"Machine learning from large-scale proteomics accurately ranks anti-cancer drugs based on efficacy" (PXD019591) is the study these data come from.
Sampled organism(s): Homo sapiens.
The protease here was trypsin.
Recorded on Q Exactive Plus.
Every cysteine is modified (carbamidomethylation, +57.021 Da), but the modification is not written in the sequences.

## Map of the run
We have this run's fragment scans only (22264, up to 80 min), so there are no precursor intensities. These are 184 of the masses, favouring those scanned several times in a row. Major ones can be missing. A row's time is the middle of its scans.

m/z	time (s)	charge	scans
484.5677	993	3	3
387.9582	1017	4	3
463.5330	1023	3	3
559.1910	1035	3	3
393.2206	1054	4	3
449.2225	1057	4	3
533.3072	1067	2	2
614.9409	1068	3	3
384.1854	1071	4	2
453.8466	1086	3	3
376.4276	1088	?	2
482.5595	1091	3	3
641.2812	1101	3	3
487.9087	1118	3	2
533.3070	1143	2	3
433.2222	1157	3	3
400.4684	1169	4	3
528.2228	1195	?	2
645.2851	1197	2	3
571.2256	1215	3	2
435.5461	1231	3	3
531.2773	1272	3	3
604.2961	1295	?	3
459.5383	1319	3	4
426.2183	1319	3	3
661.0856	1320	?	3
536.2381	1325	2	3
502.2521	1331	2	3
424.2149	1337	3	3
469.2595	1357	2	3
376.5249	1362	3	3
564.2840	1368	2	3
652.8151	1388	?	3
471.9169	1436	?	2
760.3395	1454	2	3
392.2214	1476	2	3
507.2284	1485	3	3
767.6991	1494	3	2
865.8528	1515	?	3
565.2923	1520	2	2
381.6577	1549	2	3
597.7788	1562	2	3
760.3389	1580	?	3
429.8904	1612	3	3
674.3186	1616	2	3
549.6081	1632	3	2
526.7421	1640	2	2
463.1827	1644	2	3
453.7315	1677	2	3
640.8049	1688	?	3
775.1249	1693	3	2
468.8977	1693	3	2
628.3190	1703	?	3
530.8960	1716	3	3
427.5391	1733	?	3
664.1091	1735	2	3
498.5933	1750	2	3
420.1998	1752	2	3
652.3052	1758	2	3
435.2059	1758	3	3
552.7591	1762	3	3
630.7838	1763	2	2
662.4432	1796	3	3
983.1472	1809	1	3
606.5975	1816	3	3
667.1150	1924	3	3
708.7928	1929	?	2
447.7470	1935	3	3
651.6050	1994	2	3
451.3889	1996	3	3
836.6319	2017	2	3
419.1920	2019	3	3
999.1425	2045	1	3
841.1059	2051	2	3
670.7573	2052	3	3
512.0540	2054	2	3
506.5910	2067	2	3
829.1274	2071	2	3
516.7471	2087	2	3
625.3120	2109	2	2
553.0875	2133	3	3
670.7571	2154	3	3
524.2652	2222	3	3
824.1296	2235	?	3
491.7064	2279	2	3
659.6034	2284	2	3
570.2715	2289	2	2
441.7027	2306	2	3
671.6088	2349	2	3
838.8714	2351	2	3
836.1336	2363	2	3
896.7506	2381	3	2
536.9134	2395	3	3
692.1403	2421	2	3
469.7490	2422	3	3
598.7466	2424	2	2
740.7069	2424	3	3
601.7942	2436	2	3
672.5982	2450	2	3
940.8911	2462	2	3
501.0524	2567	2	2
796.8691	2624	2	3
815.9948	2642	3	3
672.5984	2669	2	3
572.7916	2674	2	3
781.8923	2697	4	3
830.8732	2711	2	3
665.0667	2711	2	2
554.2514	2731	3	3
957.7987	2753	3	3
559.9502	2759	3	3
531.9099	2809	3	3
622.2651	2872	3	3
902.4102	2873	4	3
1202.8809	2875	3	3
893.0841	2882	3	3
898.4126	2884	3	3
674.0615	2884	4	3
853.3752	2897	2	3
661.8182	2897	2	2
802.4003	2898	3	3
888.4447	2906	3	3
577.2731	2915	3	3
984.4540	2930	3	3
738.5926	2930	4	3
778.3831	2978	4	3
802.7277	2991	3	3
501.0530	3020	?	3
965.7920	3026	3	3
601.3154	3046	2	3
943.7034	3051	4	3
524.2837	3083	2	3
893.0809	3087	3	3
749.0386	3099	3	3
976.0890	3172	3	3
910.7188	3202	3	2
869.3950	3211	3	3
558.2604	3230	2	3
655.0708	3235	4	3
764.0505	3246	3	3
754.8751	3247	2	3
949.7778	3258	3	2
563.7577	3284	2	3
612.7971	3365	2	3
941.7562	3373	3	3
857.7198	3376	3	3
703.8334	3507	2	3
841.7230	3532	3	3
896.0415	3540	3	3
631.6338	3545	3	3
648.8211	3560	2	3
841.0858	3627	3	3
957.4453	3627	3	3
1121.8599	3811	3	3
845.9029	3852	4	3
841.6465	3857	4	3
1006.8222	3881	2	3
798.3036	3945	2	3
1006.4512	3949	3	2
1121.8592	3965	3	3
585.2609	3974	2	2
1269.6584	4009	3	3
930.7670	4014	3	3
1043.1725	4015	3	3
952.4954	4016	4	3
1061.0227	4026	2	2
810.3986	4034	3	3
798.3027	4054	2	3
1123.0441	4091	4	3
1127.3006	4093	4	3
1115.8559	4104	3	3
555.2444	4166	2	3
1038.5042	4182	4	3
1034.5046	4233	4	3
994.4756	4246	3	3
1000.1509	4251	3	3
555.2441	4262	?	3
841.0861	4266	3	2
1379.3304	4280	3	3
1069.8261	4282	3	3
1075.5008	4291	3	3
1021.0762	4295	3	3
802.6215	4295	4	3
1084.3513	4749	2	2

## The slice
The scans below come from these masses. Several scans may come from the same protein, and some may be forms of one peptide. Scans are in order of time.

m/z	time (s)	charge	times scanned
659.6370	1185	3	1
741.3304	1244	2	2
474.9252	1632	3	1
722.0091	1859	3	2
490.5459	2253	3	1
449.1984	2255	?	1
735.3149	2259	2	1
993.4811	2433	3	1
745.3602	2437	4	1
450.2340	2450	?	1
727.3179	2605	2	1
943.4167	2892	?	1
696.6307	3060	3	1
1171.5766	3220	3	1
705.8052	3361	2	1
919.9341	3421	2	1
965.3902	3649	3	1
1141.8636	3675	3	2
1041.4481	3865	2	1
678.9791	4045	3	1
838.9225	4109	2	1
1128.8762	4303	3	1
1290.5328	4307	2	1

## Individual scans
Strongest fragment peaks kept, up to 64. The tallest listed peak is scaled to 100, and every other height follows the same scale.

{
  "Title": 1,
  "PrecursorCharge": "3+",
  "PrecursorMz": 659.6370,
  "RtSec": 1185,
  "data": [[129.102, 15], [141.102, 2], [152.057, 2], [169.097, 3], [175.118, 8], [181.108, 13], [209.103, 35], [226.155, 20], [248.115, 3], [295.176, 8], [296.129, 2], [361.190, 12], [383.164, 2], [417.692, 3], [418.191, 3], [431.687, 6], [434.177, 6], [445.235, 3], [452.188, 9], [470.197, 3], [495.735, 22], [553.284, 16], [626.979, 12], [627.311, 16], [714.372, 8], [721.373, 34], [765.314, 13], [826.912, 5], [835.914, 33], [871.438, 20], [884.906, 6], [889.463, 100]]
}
First choice: HASSS[Phospho]PESPKPAPAPGSHR
Chance of being right: 70%
Not ruled out: HASSSPES[Phospho]PKPAPAPGSHR (20%); HASS[Phospho]SPESPKPAPAPGSHR (5%)
Labelled peaks (best match):
- internal PA-CO, 141.102
- internal PA, 169.097
- y1, 175.118
- a2, 181.108
- b2, 209.103
- internal PK, 226.155
- y7++, 361.190
- b4, 383.164
- b9-H3PO4++, 431.687
- y9++, 445.235
- b5-H3PO4, 452.188
- b10-H3PO4++, 495.735
- y5, 553.284
- precursor-H3PO4+++, 626.979
- precursor-H3PO4+++ M+1, 627.311
- y14++, 714.372
- y7, 721.373
- b8-H3PO4, 765.314
- y17-H3PO4++, 835.914
- y17++, 884.906
- y9, 889.463

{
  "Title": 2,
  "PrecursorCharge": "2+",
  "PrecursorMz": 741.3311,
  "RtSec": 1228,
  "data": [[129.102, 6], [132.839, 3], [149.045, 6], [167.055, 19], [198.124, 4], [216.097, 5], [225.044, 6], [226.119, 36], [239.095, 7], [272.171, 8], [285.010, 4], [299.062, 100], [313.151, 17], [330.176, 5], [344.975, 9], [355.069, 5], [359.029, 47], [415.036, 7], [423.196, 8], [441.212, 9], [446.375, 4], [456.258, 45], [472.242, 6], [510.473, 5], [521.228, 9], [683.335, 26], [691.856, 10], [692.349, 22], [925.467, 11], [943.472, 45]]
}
First choice: PQSQPPHSS[Phospho]PSPR
Chance of being right: 70%
Not ruled out: PQSQPPHS[Phospho]SPSPR (5%)
Labelled peaks (best match):
- a2, 198.124
- internal QS, 216.097
- b2, 226.119
- y2, 272.171
- b3, 313.151
- b4-H2O, 423.196
- b4, 441.212
- y4, 456.258
- y9-H3PO4++, 472.242
- y9++, 521.228
- precursor-H3PO4++, 692.349
- y9-H3PO4, 943.472

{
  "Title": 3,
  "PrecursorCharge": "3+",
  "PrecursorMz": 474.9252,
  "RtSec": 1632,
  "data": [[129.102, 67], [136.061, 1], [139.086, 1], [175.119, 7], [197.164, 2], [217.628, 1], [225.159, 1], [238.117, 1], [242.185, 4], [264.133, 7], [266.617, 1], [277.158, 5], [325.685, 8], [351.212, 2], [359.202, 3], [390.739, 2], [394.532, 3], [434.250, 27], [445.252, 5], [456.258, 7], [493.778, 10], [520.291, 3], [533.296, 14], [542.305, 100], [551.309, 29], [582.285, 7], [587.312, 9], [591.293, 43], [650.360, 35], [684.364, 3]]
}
First choice: LKPPRT[Phospho]PPPPSR
Chance of being right: 99%
Labelled peaks:
- y1, 175.119
- b2-NH3, 225.159
- b2, 242.185
- y5++, 277.158
- y6++, 325.685
- internal PPR, 351.212
- y3, 359.202
- y10+++, 394.532
- y8-H3PO4++, 445.252
- y4, 456.258
- y9-H3PO4++, 493.778
- y10-H3PO4++, 542.305
- y10-H2O++, 582.285
- y10++, 591.293
- y6, 650.360

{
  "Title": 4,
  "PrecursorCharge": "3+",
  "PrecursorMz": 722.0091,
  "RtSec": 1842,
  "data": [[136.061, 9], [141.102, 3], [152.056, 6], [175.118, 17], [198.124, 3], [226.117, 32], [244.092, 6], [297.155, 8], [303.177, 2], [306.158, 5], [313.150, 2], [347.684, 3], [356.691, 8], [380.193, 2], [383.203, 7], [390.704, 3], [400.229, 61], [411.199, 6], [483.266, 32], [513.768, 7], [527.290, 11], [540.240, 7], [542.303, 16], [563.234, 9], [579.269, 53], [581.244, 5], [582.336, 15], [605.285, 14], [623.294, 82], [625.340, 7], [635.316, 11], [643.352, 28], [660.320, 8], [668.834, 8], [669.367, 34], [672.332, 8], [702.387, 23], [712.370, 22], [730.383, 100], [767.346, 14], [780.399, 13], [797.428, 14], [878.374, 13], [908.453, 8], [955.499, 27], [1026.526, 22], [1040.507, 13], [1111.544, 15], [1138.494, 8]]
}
First choice: RQGSITSPQANEQSVT[Phospho]PQR
Chance of being right: 99%
Labelled peaks:
- y1, 175.118
- internal PQ-CO, 198.124
- internal PQ, 226.117
- internal NE, 244.092
- internal PQA, 297.155
- y2, 303.177
- internal SPQ, 313.150
- b7-H2O++, 356.691
- y3-NH3, 383.203
- y3, 400.229
- internal PQAN, 411.199
- y4-H3PO4, 483.266
- b10++, 513.768
- internal PQANE, 540.240
- b5, 542.303
- y4-H2O, 563.234
- y4, 581.244
- y5-H3PO4, 582.336
- b6-H2O, 625.340
- b12++, 635.316
- b6, 643.352
- y12-H3PO4++, 668.834
- y6-H3PO4, 669.367
- a7, 702.387
- b7-H2O, 712.370
- b7, 730.383
- y6, 767.346
- y7-H3PO4, 797.428
- y7-NH3, 878.374
- b9, 955.499
- b10, 1026.526
- y9-H3PO4, 1040.507
- y10-H3PO4, 1111.544
- y9, 1138.494

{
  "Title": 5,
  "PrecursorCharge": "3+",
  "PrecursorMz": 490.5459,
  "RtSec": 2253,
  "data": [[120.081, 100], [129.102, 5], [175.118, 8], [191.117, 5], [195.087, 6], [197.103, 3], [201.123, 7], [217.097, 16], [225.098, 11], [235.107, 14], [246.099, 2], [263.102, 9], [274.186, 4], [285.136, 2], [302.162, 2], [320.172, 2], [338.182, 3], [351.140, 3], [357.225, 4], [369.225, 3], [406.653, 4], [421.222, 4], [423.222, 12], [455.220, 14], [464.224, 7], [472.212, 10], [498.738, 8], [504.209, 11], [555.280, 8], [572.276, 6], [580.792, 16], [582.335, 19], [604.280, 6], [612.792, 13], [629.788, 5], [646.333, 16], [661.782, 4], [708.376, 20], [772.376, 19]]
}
First choice: FDLSHGS[Phospho]PQM[Oxidation]VR
Chance of being right: 99%
Labelled peaks:
- imm(F), 120.081
- y1, 175.118
- internal HG, 195.087
- internal SH-CO, 197.103
- internal LS, 201.123
- internal SH, 225.098
- a2, 235.107
- b2, 263.102
- y2, 274.186
- internal LSH-H2O, 320.172
- internal LSH, 338.182
- y3-CH4SO, 357.225
- y3, 421.222
- y8-H3PO4++, 455.220
- y8-CH4SO++, 472.212
- y9-H3PO4++, 498.738
- y8++, 504.209
- y10-H3PO4++, 555.280
- y5-CH4SO, 582.335
- y11-H3PO4++, 612.792
- y5, 646.333
- y11++, 661.782
- y7-H3PO4, 772.376

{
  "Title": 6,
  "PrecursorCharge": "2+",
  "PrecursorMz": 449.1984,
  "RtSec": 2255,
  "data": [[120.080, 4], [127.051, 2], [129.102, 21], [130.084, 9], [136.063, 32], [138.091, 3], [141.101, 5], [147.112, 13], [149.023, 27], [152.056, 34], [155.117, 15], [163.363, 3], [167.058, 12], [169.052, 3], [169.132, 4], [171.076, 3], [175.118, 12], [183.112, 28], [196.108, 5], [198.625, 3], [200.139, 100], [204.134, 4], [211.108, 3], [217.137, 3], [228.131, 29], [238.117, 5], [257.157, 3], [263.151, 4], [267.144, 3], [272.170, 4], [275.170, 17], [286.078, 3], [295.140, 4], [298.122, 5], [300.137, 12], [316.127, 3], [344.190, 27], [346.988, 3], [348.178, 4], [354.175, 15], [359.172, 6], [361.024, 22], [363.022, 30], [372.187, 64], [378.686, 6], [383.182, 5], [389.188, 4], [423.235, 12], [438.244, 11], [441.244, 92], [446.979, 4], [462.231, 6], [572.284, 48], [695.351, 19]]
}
First choice: NLMPS[Phospho]AGK
Chance of being right: 99%
Labelled peaks:
- y1-H2O, 129.102
- y1-NH3, 130.084
- y1, 147.112
- a2, 200.139
- y2, 204.134
- b2-NH3, 211.108
- b2, 228.131
- y3-H2O, 257.157
- y3, 275.170
- y4-H3PO4, 344.190
- b3, 359.172
- y5-H3PO4, 441.244
- y6-H3PO4, 572.284

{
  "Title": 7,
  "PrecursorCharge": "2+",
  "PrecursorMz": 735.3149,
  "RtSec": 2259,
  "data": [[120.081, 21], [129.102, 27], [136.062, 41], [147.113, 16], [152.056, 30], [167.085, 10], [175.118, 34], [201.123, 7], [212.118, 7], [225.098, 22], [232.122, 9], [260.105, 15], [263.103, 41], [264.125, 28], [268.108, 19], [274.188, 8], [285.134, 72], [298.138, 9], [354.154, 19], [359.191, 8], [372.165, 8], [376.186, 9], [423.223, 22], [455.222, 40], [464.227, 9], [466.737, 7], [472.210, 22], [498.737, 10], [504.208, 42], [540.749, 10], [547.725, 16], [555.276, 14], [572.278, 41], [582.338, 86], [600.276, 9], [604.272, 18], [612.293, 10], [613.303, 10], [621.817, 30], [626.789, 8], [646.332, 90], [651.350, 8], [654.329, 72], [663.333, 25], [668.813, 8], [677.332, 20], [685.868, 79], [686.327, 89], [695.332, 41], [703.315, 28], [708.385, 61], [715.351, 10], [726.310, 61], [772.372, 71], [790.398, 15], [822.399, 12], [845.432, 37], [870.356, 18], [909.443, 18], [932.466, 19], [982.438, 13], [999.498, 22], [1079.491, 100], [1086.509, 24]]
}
The same neutral mass as scan 5, at another charge and at about the same time. Shared peaks include that scan's b2, y1, y2, y5 and y8++.
First choice: FDLSHGS[Phospho]PQM[Oxidation]VR
Chance of being right: 99%
Labelled peaks:
- imm(F), 120.081
- y1, 175.118
- b2, 263.103
- y2, 274.188
- b3, 376.186
- y8-H3PO4++, 455.222
- y8-CH4SO++, 472.210
- y9-H3PO4++, 498.737
- y8++, 504.208
- y9++, 547.725
- y10-H3PO4++, 555.276
- a5, 572.278
- y5-CH4SO, 582.338
- b5, 600.276
- y10++, 604.272
- y5, 646.332
- precursor-H3PO4++, 686.327
- precursor-CH4SO++, 703.315
- y6-H3PO4, 715.351
- precursor-H2O++, 726.310
- y7-H3PO4, 772.372
- y7, 870.356
- y8-H3PO4, 909.443

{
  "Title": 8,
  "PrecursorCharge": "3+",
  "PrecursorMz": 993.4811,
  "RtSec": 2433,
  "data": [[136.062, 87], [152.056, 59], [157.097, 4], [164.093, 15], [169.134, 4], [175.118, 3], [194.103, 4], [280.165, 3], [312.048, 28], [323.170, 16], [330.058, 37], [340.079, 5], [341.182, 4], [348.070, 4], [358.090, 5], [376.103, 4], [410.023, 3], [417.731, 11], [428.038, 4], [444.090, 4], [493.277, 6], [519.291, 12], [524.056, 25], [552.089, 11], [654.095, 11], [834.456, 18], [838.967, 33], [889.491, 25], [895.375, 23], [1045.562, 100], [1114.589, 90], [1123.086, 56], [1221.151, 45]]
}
First choice: VGTT[Phospho]PVSS[Phospho]PSQTPRPQPGPIPPHTQVR
Chance of being right: 50%
Not ruled out: VGT[Phospho]TPVSS[Phospho]PSQTPRPQPGPIPPHTQVR (15%); VGTT[Phospho]PVS[Phospho]SPSQTPRPQPGPIPPHTQVR (10%); VGTTPVS[Phospho]S[Phospho]PSQTPRPQPGPIPPHTQVR (5%)
Labelled peaks (best match):
- b2, 157.097
- y1, 175.118
- internal PQP, 323.170
- b4-H3PO4, 341.182
- y7++, 417.731
- y7, 834.456
- y15++, 838.967
- y16++, 889.491
- y19++, 1045.562

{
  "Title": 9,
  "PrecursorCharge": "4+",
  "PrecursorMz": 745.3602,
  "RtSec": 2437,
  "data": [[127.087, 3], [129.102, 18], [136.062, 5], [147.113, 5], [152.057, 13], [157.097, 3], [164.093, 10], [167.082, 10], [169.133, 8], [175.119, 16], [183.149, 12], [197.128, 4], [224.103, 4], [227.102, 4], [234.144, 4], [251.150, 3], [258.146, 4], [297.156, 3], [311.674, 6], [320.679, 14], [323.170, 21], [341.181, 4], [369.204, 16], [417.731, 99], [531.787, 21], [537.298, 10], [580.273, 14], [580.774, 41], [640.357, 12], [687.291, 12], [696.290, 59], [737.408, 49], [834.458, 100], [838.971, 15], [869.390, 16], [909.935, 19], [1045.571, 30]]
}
First choice: VGTT[Phospho]PVSS[Phospho]PSQTPRPQPGPIPPHTQVR
Chance of being right: 55%
Not ruled out: VGTT[Phospho]PVS[Phospho]SPSQTPRPQPGPIPPHTQVR (15%); VGTTPVS[Phospho]S[Phospho]PSQTPRPQPGPIPPHTQVR (5%)
Labelled peaks (best match):
- a2, 129.102
- b2, 157.097
- internal PV-CO, 169.133
- y1, 175.119
- internal PV, 197.128
- b3, 258.146
- y5-H2O++, 311.674
- y5++, 320.679
- internal PQP, 323.170
- b4-H3PO4, 341.181
- y6++, 369.204
- y7++, 417.731
- b6-H3PO4, 537.298
- y5, 640.357
- y6, 737.408
- y7, 834.458
- y15++, 838.971
- y19++, 1045.571

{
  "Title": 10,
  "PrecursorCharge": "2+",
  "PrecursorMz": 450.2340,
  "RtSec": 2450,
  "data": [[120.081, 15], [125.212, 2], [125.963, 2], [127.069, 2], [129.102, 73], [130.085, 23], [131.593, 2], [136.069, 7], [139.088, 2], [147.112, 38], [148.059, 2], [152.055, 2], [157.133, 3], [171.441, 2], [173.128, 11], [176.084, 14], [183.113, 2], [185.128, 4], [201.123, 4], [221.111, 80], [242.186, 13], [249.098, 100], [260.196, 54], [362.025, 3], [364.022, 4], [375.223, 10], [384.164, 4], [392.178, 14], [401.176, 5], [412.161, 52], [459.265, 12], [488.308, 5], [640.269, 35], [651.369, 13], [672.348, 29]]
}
First choice: [Gln->pyro-Glu]-QHYIDLK
Chance of being right: 99%
Labelled peaks:
- y1-H2O, 129.102
- y1-NH3, 130.085
- y1, 147.112
- y2-H2O, 242.186
- b2, 249.098
- y2, 260.196
- y3, 375.223
- a3, 384.164
- internal YID, 392.178
- b3, 412.161
- y4, 488.308
- b5, 640.269
- y5, 651.369

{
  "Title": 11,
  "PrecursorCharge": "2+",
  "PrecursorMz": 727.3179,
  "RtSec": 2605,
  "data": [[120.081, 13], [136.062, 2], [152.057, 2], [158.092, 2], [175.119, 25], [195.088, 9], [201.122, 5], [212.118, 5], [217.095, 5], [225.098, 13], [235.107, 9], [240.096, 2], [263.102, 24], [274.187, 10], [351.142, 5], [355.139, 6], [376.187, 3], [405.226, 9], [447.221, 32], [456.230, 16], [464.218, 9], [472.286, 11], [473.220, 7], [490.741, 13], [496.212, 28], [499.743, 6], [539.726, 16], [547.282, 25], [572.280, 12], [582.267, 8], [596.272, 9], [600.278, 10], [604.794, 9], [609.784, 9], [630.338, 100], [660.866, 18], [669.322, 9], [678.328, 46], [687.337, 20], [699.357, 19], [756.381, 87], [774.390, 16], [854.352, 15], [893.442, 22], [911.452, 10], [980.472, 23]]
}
Relative to scan 7, this peptide measures about 15.99 Da lighter. Shared peaks include that scan's b2, b3, b5, y1 and y2. Shifted by that mass, divided by the ion's charge: that scan's y5 to 630.338, y7 to 854.352, y8++ to 496.212, y9++ to 539.726, y10++ to 596.272.
First choice: FDLSHGS[Phospho]PQMVR
Chance of being right: 99%
Labelled peaks:
- imm(F), 120.081
- y1-NH3, 158.092
- y1, 175.119
- internal HG, 195.088
- internal LS, 201.122
- internal SH, 225.098
- a2, 235.107
- b2, 263.102
- y2, 274.187
- b3, 376.187
- y3, 405.226
- y8-H3PO4++, 447.221
- internal PQMV, 456.230
- y9-H3PO4++, 490.741
- y8++, 496.212
- y9++, 539.726
- y10-H3PO4++, 547.282
- a5, 572.280
- b5-H2O, 582.267
- y10++, 596.272
- b5, 600.278
- y11-H3PO4++, 604.794
- y5, 630.338
- precursor-H3PO4++, 678.328
- y6-H3PO4, 699.357
- y7-H3PO4, 756.381
- y7, 854.352
- y8-H3PO4, 893.442
- y9-H3PO4, 980.472

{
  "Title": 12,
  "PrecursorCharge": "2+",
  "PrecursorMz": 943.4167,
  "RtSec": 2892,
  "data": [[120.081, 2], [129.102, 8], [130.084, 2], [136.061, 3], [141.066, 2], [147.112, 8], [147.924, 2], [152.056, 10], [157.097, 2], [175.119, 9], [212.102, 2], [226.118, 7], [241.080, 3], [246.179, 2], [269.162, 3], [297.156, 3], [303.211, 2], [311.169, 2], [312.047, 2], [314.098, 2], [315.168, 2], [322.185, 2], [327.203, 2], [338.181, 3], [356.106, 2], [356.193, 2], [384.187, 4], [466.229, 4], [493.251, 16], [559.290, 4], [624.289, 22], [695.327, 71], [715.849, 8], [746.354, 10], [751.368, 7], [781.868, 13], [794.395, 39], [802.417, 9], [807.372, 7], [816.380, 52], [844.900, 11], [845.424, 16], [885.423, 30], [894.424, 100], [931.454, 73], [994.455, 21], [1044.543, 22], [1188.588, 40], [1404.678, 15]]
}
First choice: VGS[Phospho]ASSEGSIHVAMGNFR
Chance of being right: 95%
Labelled peaks:
- imm(F), 120.081
- a2, 129.102
- b2, 157.097
- y1, 175.119
- b3-H3PO4, 226.118
- b4-H3PO4, 297.156
- y2, 322.185
- internal SIH, 338.181
- b5-H3PO4, 384.187
- y4, 493.251
- y5, 624.289
- y6, 695.327
- y14++, 746.354
- y15++, 781.868
- y7, 794.395
- b17-H3PO4++, 807.372
- y16-H3PO4++, 816.380
- y17-H3PO4++, 844.900
- precursor-H3PO4++, 894.424
- y8, 931.454
- b11-H3PO4, 994.455
- y9, 1044.543
- y11, 1188.588
- y13, 1404.678

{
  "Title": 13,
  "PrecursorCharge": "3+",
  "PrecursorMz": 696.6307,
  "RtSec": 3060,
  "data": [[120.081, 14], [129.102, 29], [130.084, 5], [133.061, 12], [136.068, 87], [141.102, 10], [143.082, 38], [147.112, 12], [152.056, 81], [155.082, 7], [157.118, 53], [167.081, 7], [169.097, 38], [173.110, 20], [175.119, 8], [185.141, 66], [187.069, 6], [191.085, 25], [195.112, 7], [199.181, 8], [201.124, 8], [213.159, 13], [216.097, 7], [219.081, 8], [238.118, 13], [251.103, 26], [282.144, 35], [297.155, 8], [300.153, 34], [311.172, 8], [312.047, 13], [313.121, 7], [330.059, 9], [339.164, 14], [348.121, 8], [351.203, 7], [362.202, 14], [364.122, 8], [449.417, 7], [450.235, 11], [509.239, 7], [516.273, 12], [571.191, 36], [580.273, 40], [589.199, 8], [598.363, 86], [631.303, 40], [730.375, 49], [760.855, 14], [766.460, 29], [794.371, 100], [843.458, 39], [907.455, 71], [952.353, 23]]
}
First choice: EANNCSS[Phospho]PAGILVDAM[Oxidation]SQK
Chance of being right: 75%
Not ruled out: EANNCS[Phospho]SPAGILVDAM[Oxidation]SQK (10%)
Labelled peaks (best match):
- y1-H2O, 129.102
- y1-NH3, 130.084
- y1, 147.112
- y3, 362.202
- y4, 509.239
- y5-CH4SO, 516.273
- b5-H2O, 571.191
- y5, 580.273
- b5, 589.199
- y6-CH4SO, 631.303
- y7, 794.371
- y8-CH4SO, 843.458
- y8, 907.455

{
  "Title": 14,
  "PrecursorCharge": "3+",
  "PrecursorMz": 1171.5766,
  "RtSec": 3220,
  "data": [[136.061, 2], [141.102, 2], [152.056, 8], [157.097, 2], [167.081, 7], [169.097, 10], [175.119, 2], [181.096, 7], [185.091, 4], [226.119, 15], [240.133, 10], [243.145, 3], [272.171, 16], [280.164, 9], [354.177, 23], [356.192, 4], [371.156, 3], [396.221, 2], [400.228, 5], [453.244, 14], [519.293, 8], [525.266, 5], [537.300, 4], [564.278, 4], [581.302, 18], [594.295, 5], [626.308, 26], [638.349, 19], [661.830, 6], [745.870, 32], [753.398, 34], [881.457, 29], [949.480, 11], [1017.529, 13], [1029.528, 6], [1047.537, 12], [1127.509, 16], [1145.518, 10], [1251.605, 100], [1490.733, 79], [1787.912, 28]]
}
First choice: QTPTPPTT[Phospho]QLPQQVQPSLPAAPSADQPQQQPR
Chance of being right: 30%
Not ruled out: QTPTPPT[Phospho]TQLPQQVQPSLPAAPSADQPQQQPR (25%); QTPT[Phospho]PPTTQLPQQVQPSLPAAPSADQPQQQPR (20%); QT[Phospho]PTPPTTQLPQQVQPSLPAAPSADQPQQQPR (15%)
Labelled peaks (best match):
- internal PA-CO, 141.102
- internal PS-CO, 157.097
- internal PS-H2O, 167.081
- internal PA, 169.097
- y1, 175.119
- internal PS, 185.091
- internal PQ, 226.119
- internal PAA, 240.133
- y2, 272.171
- internal PQQ, 354.177
- internal QQV, 356.192
- internal PSAD, 371.156
- y3, 400.228
- internal PQQV, 453.244
- b5, 525.266
- internal PSLPAA, 537.300
- internal PQQVQ, 581.302
- y11++, 626.308
- y12++, 661.830
- y14++, 745.870
- y6, 753.398
- y7, 881.457
- y18-H2O++, 949.480
- b10-H3PO4, 1047.537
- b10-H2O, 1127.509
- b10, 1145.518
- y11, 1251.605
- y14, 1490.733
- y17, 1787.912

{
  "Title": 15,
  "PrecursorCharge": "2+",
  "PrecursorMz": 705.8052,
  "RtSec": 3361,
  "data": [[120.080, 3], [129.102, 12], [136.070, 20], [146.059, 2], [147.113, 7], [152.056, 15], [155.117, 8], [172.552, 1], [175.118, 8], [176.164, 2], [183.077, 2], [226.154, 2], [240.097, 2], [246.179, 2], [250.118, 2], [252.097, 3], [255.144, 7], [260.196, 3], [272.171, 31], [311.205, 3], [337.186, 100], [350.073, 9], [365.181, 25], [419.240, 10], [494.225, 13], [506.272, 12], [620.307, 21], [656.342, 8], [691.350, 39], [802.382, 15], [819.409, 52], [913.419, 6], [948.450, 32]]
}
First choice: [Gln->pyro-Glu]-QAS[Phospho]LEQANSFPR
Chance of being right: 99%
Labelled peaks:
- imm(F), 120.080
- y1, 175.118
- b2, 183.077
- b3-H3PO4, 252.097
- y2-NH3, 255.144
- y2, 272.171
- b3, 350.073
- b4-H3PO4, 365.181
- y3, 419.240
- b5-H3PO4, 494.225
- y4, 506.272
- y5, 620.307
- y6, 691.350
- y7-NH3, 802.382
- y7, 819.409
- y8, 948.450

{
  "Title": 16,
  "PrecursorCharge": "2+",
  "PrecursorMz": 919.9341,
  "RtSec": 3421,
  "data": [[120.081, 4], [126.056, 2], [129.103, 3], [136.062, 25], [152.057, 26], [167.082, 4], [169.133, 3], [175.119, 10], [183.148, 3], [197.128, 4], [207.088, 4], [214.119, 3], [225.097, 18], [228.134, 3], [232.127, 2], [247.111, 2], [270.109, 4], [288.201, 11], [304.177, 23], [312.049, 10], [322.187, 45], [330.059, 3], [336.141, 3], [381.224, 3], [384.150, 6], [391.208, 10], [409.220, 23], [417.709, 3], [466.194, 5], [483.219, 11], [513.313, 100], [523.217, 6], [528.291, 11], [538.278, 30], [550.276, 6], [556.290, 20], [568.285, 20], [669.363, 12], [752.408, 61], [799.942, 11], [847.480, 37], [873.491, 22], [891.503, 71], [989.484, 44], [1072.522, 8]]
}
First choice: ALHSFIT[Phospho]PPTT[Phospho]PQLR
Chance of being right: 90%
Not ruled out: ALHSFIT[Phospho]PPT[Phospho]TPQLR (10%)
Labelled peaks (best match):
- imm(F), 120.081
- y1, 175.119
- internal HS-H2O, 207.088
- internal HS, 225.097
- y2, 288.201
- b3-H2O, 304.177
- b3, 322.187
- a4, 381.224
- b4-H2O, 391.208
- b4, 409.220
- y4, 513.313
- a5, 528.291
- b5-H2O, 538.278
- b5, 556.290
- b6, 669.363
- b7-H3PO4, 752.408
- y8-H3PO4, 891.503
- y8, 989.484
- y9-H3PO4, 1072.522

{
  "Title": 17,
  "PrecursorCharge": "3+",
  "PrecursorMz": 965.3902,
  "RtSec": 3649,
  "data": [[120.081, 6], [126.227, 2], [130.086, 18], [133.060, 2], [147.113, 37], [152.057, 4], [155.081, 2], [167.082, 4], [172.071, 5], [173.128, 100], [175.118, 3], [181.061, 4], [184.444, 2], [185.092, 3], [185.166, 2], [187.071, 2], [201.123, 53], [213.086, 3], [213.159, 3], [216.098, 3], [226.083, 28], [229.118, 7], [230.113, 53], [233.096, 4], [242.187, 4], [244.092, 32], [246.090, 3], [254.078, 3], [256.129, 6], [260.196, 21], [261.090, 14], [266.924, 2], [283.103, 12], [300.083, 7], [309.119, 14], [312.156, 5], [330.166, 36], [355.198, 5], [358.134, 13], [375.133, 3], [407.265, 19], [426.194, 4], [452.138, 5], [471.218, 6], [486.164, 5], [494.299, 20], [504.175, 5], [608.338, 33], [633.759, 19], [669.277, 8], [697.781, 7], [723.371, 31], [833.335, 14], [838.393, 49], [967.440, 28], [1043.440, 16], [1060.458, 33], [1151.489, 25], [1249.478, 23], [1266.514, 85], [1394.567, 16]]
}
First choice: no peptide assigned

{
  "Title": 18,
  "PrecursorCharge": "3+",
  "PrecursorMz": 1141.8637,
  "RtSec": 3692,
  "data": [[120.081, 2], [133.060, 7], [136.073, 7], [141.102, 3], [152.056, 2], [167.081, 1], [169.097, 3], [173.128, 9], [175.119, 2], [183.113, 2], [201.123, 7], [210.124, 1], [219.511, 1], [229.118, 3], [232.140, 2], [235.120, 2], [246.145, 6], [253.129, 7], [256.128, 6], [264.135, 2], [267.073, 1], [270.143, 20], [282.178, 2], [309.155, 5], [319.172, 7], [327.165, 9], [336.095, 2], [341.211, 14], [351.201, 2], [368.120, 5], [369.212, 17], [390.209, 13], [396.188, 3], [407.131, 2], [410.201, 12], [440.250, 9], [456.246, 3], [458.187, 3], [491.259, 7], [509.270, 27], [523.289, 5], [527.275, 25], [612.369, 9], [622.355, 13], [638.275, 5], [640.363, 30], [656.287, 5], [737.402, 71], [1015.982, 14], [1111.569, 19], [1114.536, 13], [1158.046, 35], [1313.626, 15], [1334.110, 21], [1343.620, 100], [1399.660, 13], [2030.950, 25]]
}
First choice: SIS[Phospho]VSALPASDSPTPSFSEGLSDTCIPLHASGR
Chance of being right: 75%
Not ruled out: SISVS[Phospho]ALPASDSPTPSFSEGLSDTCIPLHASGR (10%); S[Phospho]ISVSALPASDSPTPSFSEGLSDTCIPLHASGR (5%)
Labelled peaks (best match):
- imm(F), 120.081
- internal PA-CO, 141.102
- internal PA, 169.097
- a2, 173.128
- y1, 175.119
- b2-H2O, 183.113
- b2, 201.123
- y2, 232.140
- internal PAS, 256.128
- y5++, 264.135
- internal S[Phospho]V, 267.073
- b3-H3PO4, 270.143
- y3, 319.172
- b3, 368.120
- internal SALP, 369.212
- y4, 390.209
- b5-H3PO4, 456.246
- internal PASDS, 458.187
- y7, 737.402
- y19++, 1015.982
- y10, 1111.569
- y12, 1313.626
- y26++, 1343.620
- y19, 2030.950

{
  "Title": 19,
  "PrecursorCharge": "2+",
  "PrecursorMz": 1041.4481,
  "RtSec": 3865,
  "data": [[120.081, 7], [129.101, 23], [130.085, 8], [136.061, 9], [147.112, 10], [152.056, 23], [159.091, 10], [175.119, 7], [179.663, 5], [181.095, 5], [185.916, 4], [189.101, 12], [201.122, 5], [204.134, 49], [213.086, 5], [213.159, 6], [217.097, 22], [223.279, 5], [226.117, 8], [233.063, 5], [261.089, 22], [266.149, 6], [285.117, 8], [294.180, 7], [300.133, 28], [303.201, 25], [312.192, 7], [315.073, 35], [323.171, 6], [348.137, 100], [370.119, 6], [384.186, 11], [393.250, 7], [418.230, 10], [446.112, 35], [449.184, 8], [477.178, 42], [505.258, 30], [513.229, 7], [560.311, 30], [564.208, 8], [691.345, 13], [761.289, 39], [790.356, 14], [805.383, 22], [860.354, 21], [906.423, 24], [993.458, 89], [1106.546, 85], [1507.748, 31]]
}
First choice: S[Phospho]FMESGGTVLSTNWSDVGK
Chance of being right: 99%
Labelled peaks:
- imm(F), 120.081
- y1-H2O, 129.101
- y1-NH3, 130.085
- y1, 147.112
- imm(W), 159.091
- internal TV, 201.122
- y2, 204.134
- internal VL, 213.159
- b2-H3PO4, 217.097
- internal ME, 261.089
- y3, 303.201
- b2, 315.073
- b3-H3PO4, 348.137
- y4, 418.230
- b3, 446.112
- b4-H3PO4, 477.178
- y5, 505.258
- b5-H3PO4, 564.208
- y6, 691.345
- y7, 805.383
- y8, 906.423
- y9, 993.458
- y10, 1106.546
- y15, 1507.748

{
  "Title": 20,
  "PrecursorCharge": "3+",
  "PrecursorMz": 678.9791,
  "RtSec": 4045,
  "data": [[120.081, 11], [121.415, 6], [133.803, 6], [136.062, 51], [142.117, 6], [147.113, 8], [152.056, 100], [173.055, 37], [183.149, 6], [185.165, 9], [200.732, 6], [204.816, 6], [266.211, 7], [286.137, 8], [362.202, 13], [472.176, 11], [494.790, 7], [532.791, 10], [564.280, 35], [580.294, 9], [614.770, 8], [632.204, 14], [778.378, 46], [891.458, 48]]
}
First choice: [Carbamyl]-EANNCSSPAGILVDAMSQK
Chance of being right: 40%
Labelled peaks:
- y1, 147.113
- b1, 173.055
- internal VDA, 286.137
- y3, 362.202
- b4, 472.176
- y5, 564.280
- b5, 632.204
- y7, 778.378
- y8, 891.458

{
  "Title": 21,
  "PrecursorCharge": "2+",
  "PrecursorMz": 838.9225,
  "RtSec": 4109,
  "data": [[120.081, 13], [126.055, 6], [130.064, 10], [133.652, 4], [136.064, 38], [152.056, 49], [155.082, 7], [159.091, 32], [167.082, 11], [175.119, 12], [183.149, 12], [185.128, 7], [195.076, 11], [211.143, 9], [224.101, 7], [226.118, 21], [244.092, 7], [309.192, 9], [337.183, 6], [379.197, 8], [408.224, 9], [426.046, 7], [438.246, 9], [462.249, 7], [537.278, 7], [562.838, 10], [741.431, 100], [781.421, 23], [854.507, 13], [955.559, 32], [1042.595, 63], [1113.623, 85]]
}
First choice: WS[Phospho]PIASTLPELVQR
Chance of being right: 90%
Labelled peaks:
- imm(W), 159.091
- y1, 175.119
- internal PI-CO, 183.149
- internal IA, 185.128
- internal PI, 211.143
- b5-H3PO4, 537.278
- y6, 741.431
- y7, 854.507
- y8, 955.559
- y9, 1042.595
- y10, 1113.623

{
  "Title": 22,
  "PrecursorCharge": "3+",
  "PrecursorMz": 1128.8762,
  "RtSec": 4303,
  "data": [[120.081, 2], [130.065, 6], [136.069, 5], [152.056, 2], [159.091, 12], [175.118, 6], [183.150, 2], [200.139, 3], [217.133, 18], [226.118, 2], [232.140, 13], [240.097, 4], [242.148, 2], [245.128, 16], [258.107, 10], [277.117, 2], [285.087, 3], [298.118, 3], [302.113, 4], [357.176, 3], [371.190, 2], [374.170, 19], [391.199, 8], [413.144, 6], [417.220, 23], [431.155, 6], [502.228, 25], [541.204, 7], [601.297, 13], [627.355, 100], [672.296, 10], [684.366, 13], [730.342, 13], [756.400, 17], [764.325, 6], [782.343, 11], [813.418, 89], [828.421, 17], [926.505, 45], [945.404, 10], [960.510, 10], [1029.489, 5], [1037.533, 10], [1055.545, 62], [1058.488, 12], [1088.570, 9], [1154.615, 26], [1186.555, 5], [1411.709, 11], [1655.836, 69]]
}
First choice: KAS[Phospho]QTSVYLQEWDIPFEQVELGEPIGQGR
Chance of being right: 60%
Not ruled out: KASQT[Phospho]SVYLQEWDIPFEQVELGEPIGQGR (30%); KASQTS[Phospho]VYLQEWDIPFEQVELGEPIGQGR (10%)
Labelled peaks (best match):
- imm(F), 120.081
- imm(W), 159.091
- y1, 175.118
- b2, 200.139
- internal PF-CO, 217.133
- y2, 232.140
- internal QE-H2O, 240.097
- internal LQ, 242.148
- internal PF, 245.128
- internal QE, 258.107
- internal FE, 277.117
- internal WD, 302.113
- internal EQV, 357.176
- internal LQE, 371.190
- internal PFE, 374.170
- internal EWD-H2O, 413.144
- y4, 417.220
- internal EWD, 431.155
- internal PFEQ, 502.228
- internal PFEQV, 601.297
- y6, 627.355
- b7-H3PO4, 684.366
- internal PFEQVE, 730.342
- y7, 756.400
- b7-H2O, 764.325
- b7, 782.343
- y8, 813.418
- y15++, 828.421
- y9, 926.505
- b8, 945.404
- b9-H3PO4, 960.510
- y10-H2O, 1037.533
- y10, 1055.545
- b9, 1058.488
- b10-H3PO4, 1088.570
- y11, 1154.615
- b10, 1186.555
- y13, 1411.709
- y15, 1655.836

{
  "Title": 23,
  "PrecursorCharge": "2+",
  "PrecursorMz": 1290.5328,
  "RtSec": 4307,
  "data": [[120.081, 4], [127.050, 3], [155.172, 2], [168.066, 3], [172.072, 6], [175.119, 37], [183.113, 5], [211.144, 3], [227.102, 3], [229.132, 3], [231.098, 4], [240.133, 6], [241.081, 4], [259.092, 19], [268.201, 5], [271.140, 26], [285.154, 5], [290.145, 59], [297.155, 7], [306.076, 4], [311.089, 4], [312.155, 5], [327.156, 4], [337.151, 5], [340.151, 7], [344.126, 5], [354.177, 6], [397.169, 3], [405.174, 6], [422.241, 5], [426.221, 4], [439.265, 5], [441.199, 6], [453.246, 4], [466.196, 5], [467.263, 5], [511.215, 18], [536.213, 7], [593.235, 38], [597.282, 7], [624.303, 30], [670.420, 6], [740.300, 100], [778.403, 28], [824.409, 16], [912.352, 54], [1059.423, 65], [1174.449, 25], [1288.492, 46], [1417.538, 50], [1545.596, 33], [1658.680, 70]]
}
First choice: EEVGNIS[Phospho]ILQENDFGDFGMDDR
Chance of being right: 99%
Labelled peaks:
- imm(F), 120.081
- internal GN, 172.072
- y1, 175.119
- a2, 231.098
- b2-H2O, 241.081
- b2, 259.092
- internal VGN, 271.140
- internal GNI, 285.154
- y2, 290.145
- b3-H2O, 340.151
- b4-H2O, 397.169
- y3, 405.174
- b5-H2O, 511.215
- y4, 536.213
- y5, 593.235
- b6-H2O, 624.303
- y6, 740.300
- b8-H3PO4, 824.409
- y8, 912.352
- y9, 1059.423
- y10, 1174.449
- y11, 1288.492
- y12, 1417.538
- y13, 1545.596
- y14, 1658.680

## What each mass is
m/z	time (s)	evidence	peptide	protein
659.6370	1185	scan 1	HASSS[Phospho]PESPKPAPAPGSHR (site uncertain)	SRRM2
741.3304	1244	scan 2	PQSQPPHSS[Phospho]PSPR (uncertain)	EP300 (or a close relative), if the peptide is right
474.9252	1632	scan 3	LKPPRT[Phospho]PPPPSR	KSR1
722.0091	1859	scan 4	RQGSITSPQANEQSVT[Phospho]PQR	SRRM2
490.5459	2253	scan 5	FDLSHGS[Phospho]PQM[Oxidation]VR	KSR1
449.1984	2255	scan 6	NLMPS[Phospho]AGK	MKI67
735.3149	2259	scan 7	FDLSHGS[Phospho]PQM[Oxidation]VR	KSR1
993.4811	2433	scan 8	VGTT[Phospho]PVSS[Phospho]PSQTPRPQPGPIPPHTQVR (site uncertain)	NBEAL2
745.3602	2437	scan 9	VGTT[Phospho]PVSS[Phospho]PSQTPRPQPGPIPPHTQVR (uncertain)	NBEAL2, if the peptide is right
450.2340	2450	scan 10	[Gln->pyro-Glu]-QHYIDLK	NME2 (or a close relative)
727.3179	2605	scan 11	FDLSHGS[Phospho]PQMVR	KSR1
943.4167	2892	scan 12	VGS[Phospho]ASSEGSIHVAMGNFR	RASAL3
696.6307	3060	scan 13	EANNCSS[Phospho]PAGILVDAM[Oxidation]SQK (site uncertain)	STAT5A
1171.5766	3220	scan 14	QTPTPPTT[Phospho]QLPQQVQPSLPAAPSADQPQQQPR (site uncertain)	EP300
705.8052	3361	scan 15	[Gln->pyro-Glu]-QAS[Phospho]LEQANSFPR	MYCT1
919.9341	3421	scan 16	ALHSFIT[Phospho]PPTT[Phospho]PQLR (site uncertain)	KSR1
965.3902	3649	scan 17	unlabelled	-
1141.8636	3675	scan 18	SIS[Phospho]VSALPASDSPTPSFSEGLSDTCIPLHASGR (site uncertain)	KSR1
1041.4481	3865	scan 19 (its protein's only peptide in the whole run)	S[Phospho]FMESGGTVLSTNWSDVGK	SUGT1 (rests on one peptide)
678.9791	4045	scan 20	[Carbamyl]-EANNCSSPAGILVDAMSQK (only a guess)	STAT5A, if the peptide is right
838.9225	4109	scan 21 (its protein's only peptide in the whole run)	WS[Phospho]PIASTLPELVQR	DCTN2 (rests on one peptide)
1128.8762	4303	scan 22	KAS[Phospho]QTSVYLQEWDIPFEQVELGEPIGQGR (site uncertain)	KSR1
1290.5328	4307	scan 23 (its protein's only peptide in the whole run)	EEVGNIS[Phospho]ILQENDFGDFGMDDR	RAD21 (rests on one peptide)

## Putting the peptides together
- Scans 1 and 4: 2 peptides of Serine/arginine repetitive matrix protein 2 (SRRM2, Q9UQ35). These scans cover residues 433-451 and 851-869 of its 2752 residues.
- Scans 3, 5, 7, 11, 16, 18 and 22: 5 peptides of Kinase suppressor of Ras 1 (KSR1, Q8IVT5). These scans cover residues 227-259, 264-278, 283-294, 328-339 and 595-623 of its 923 residues.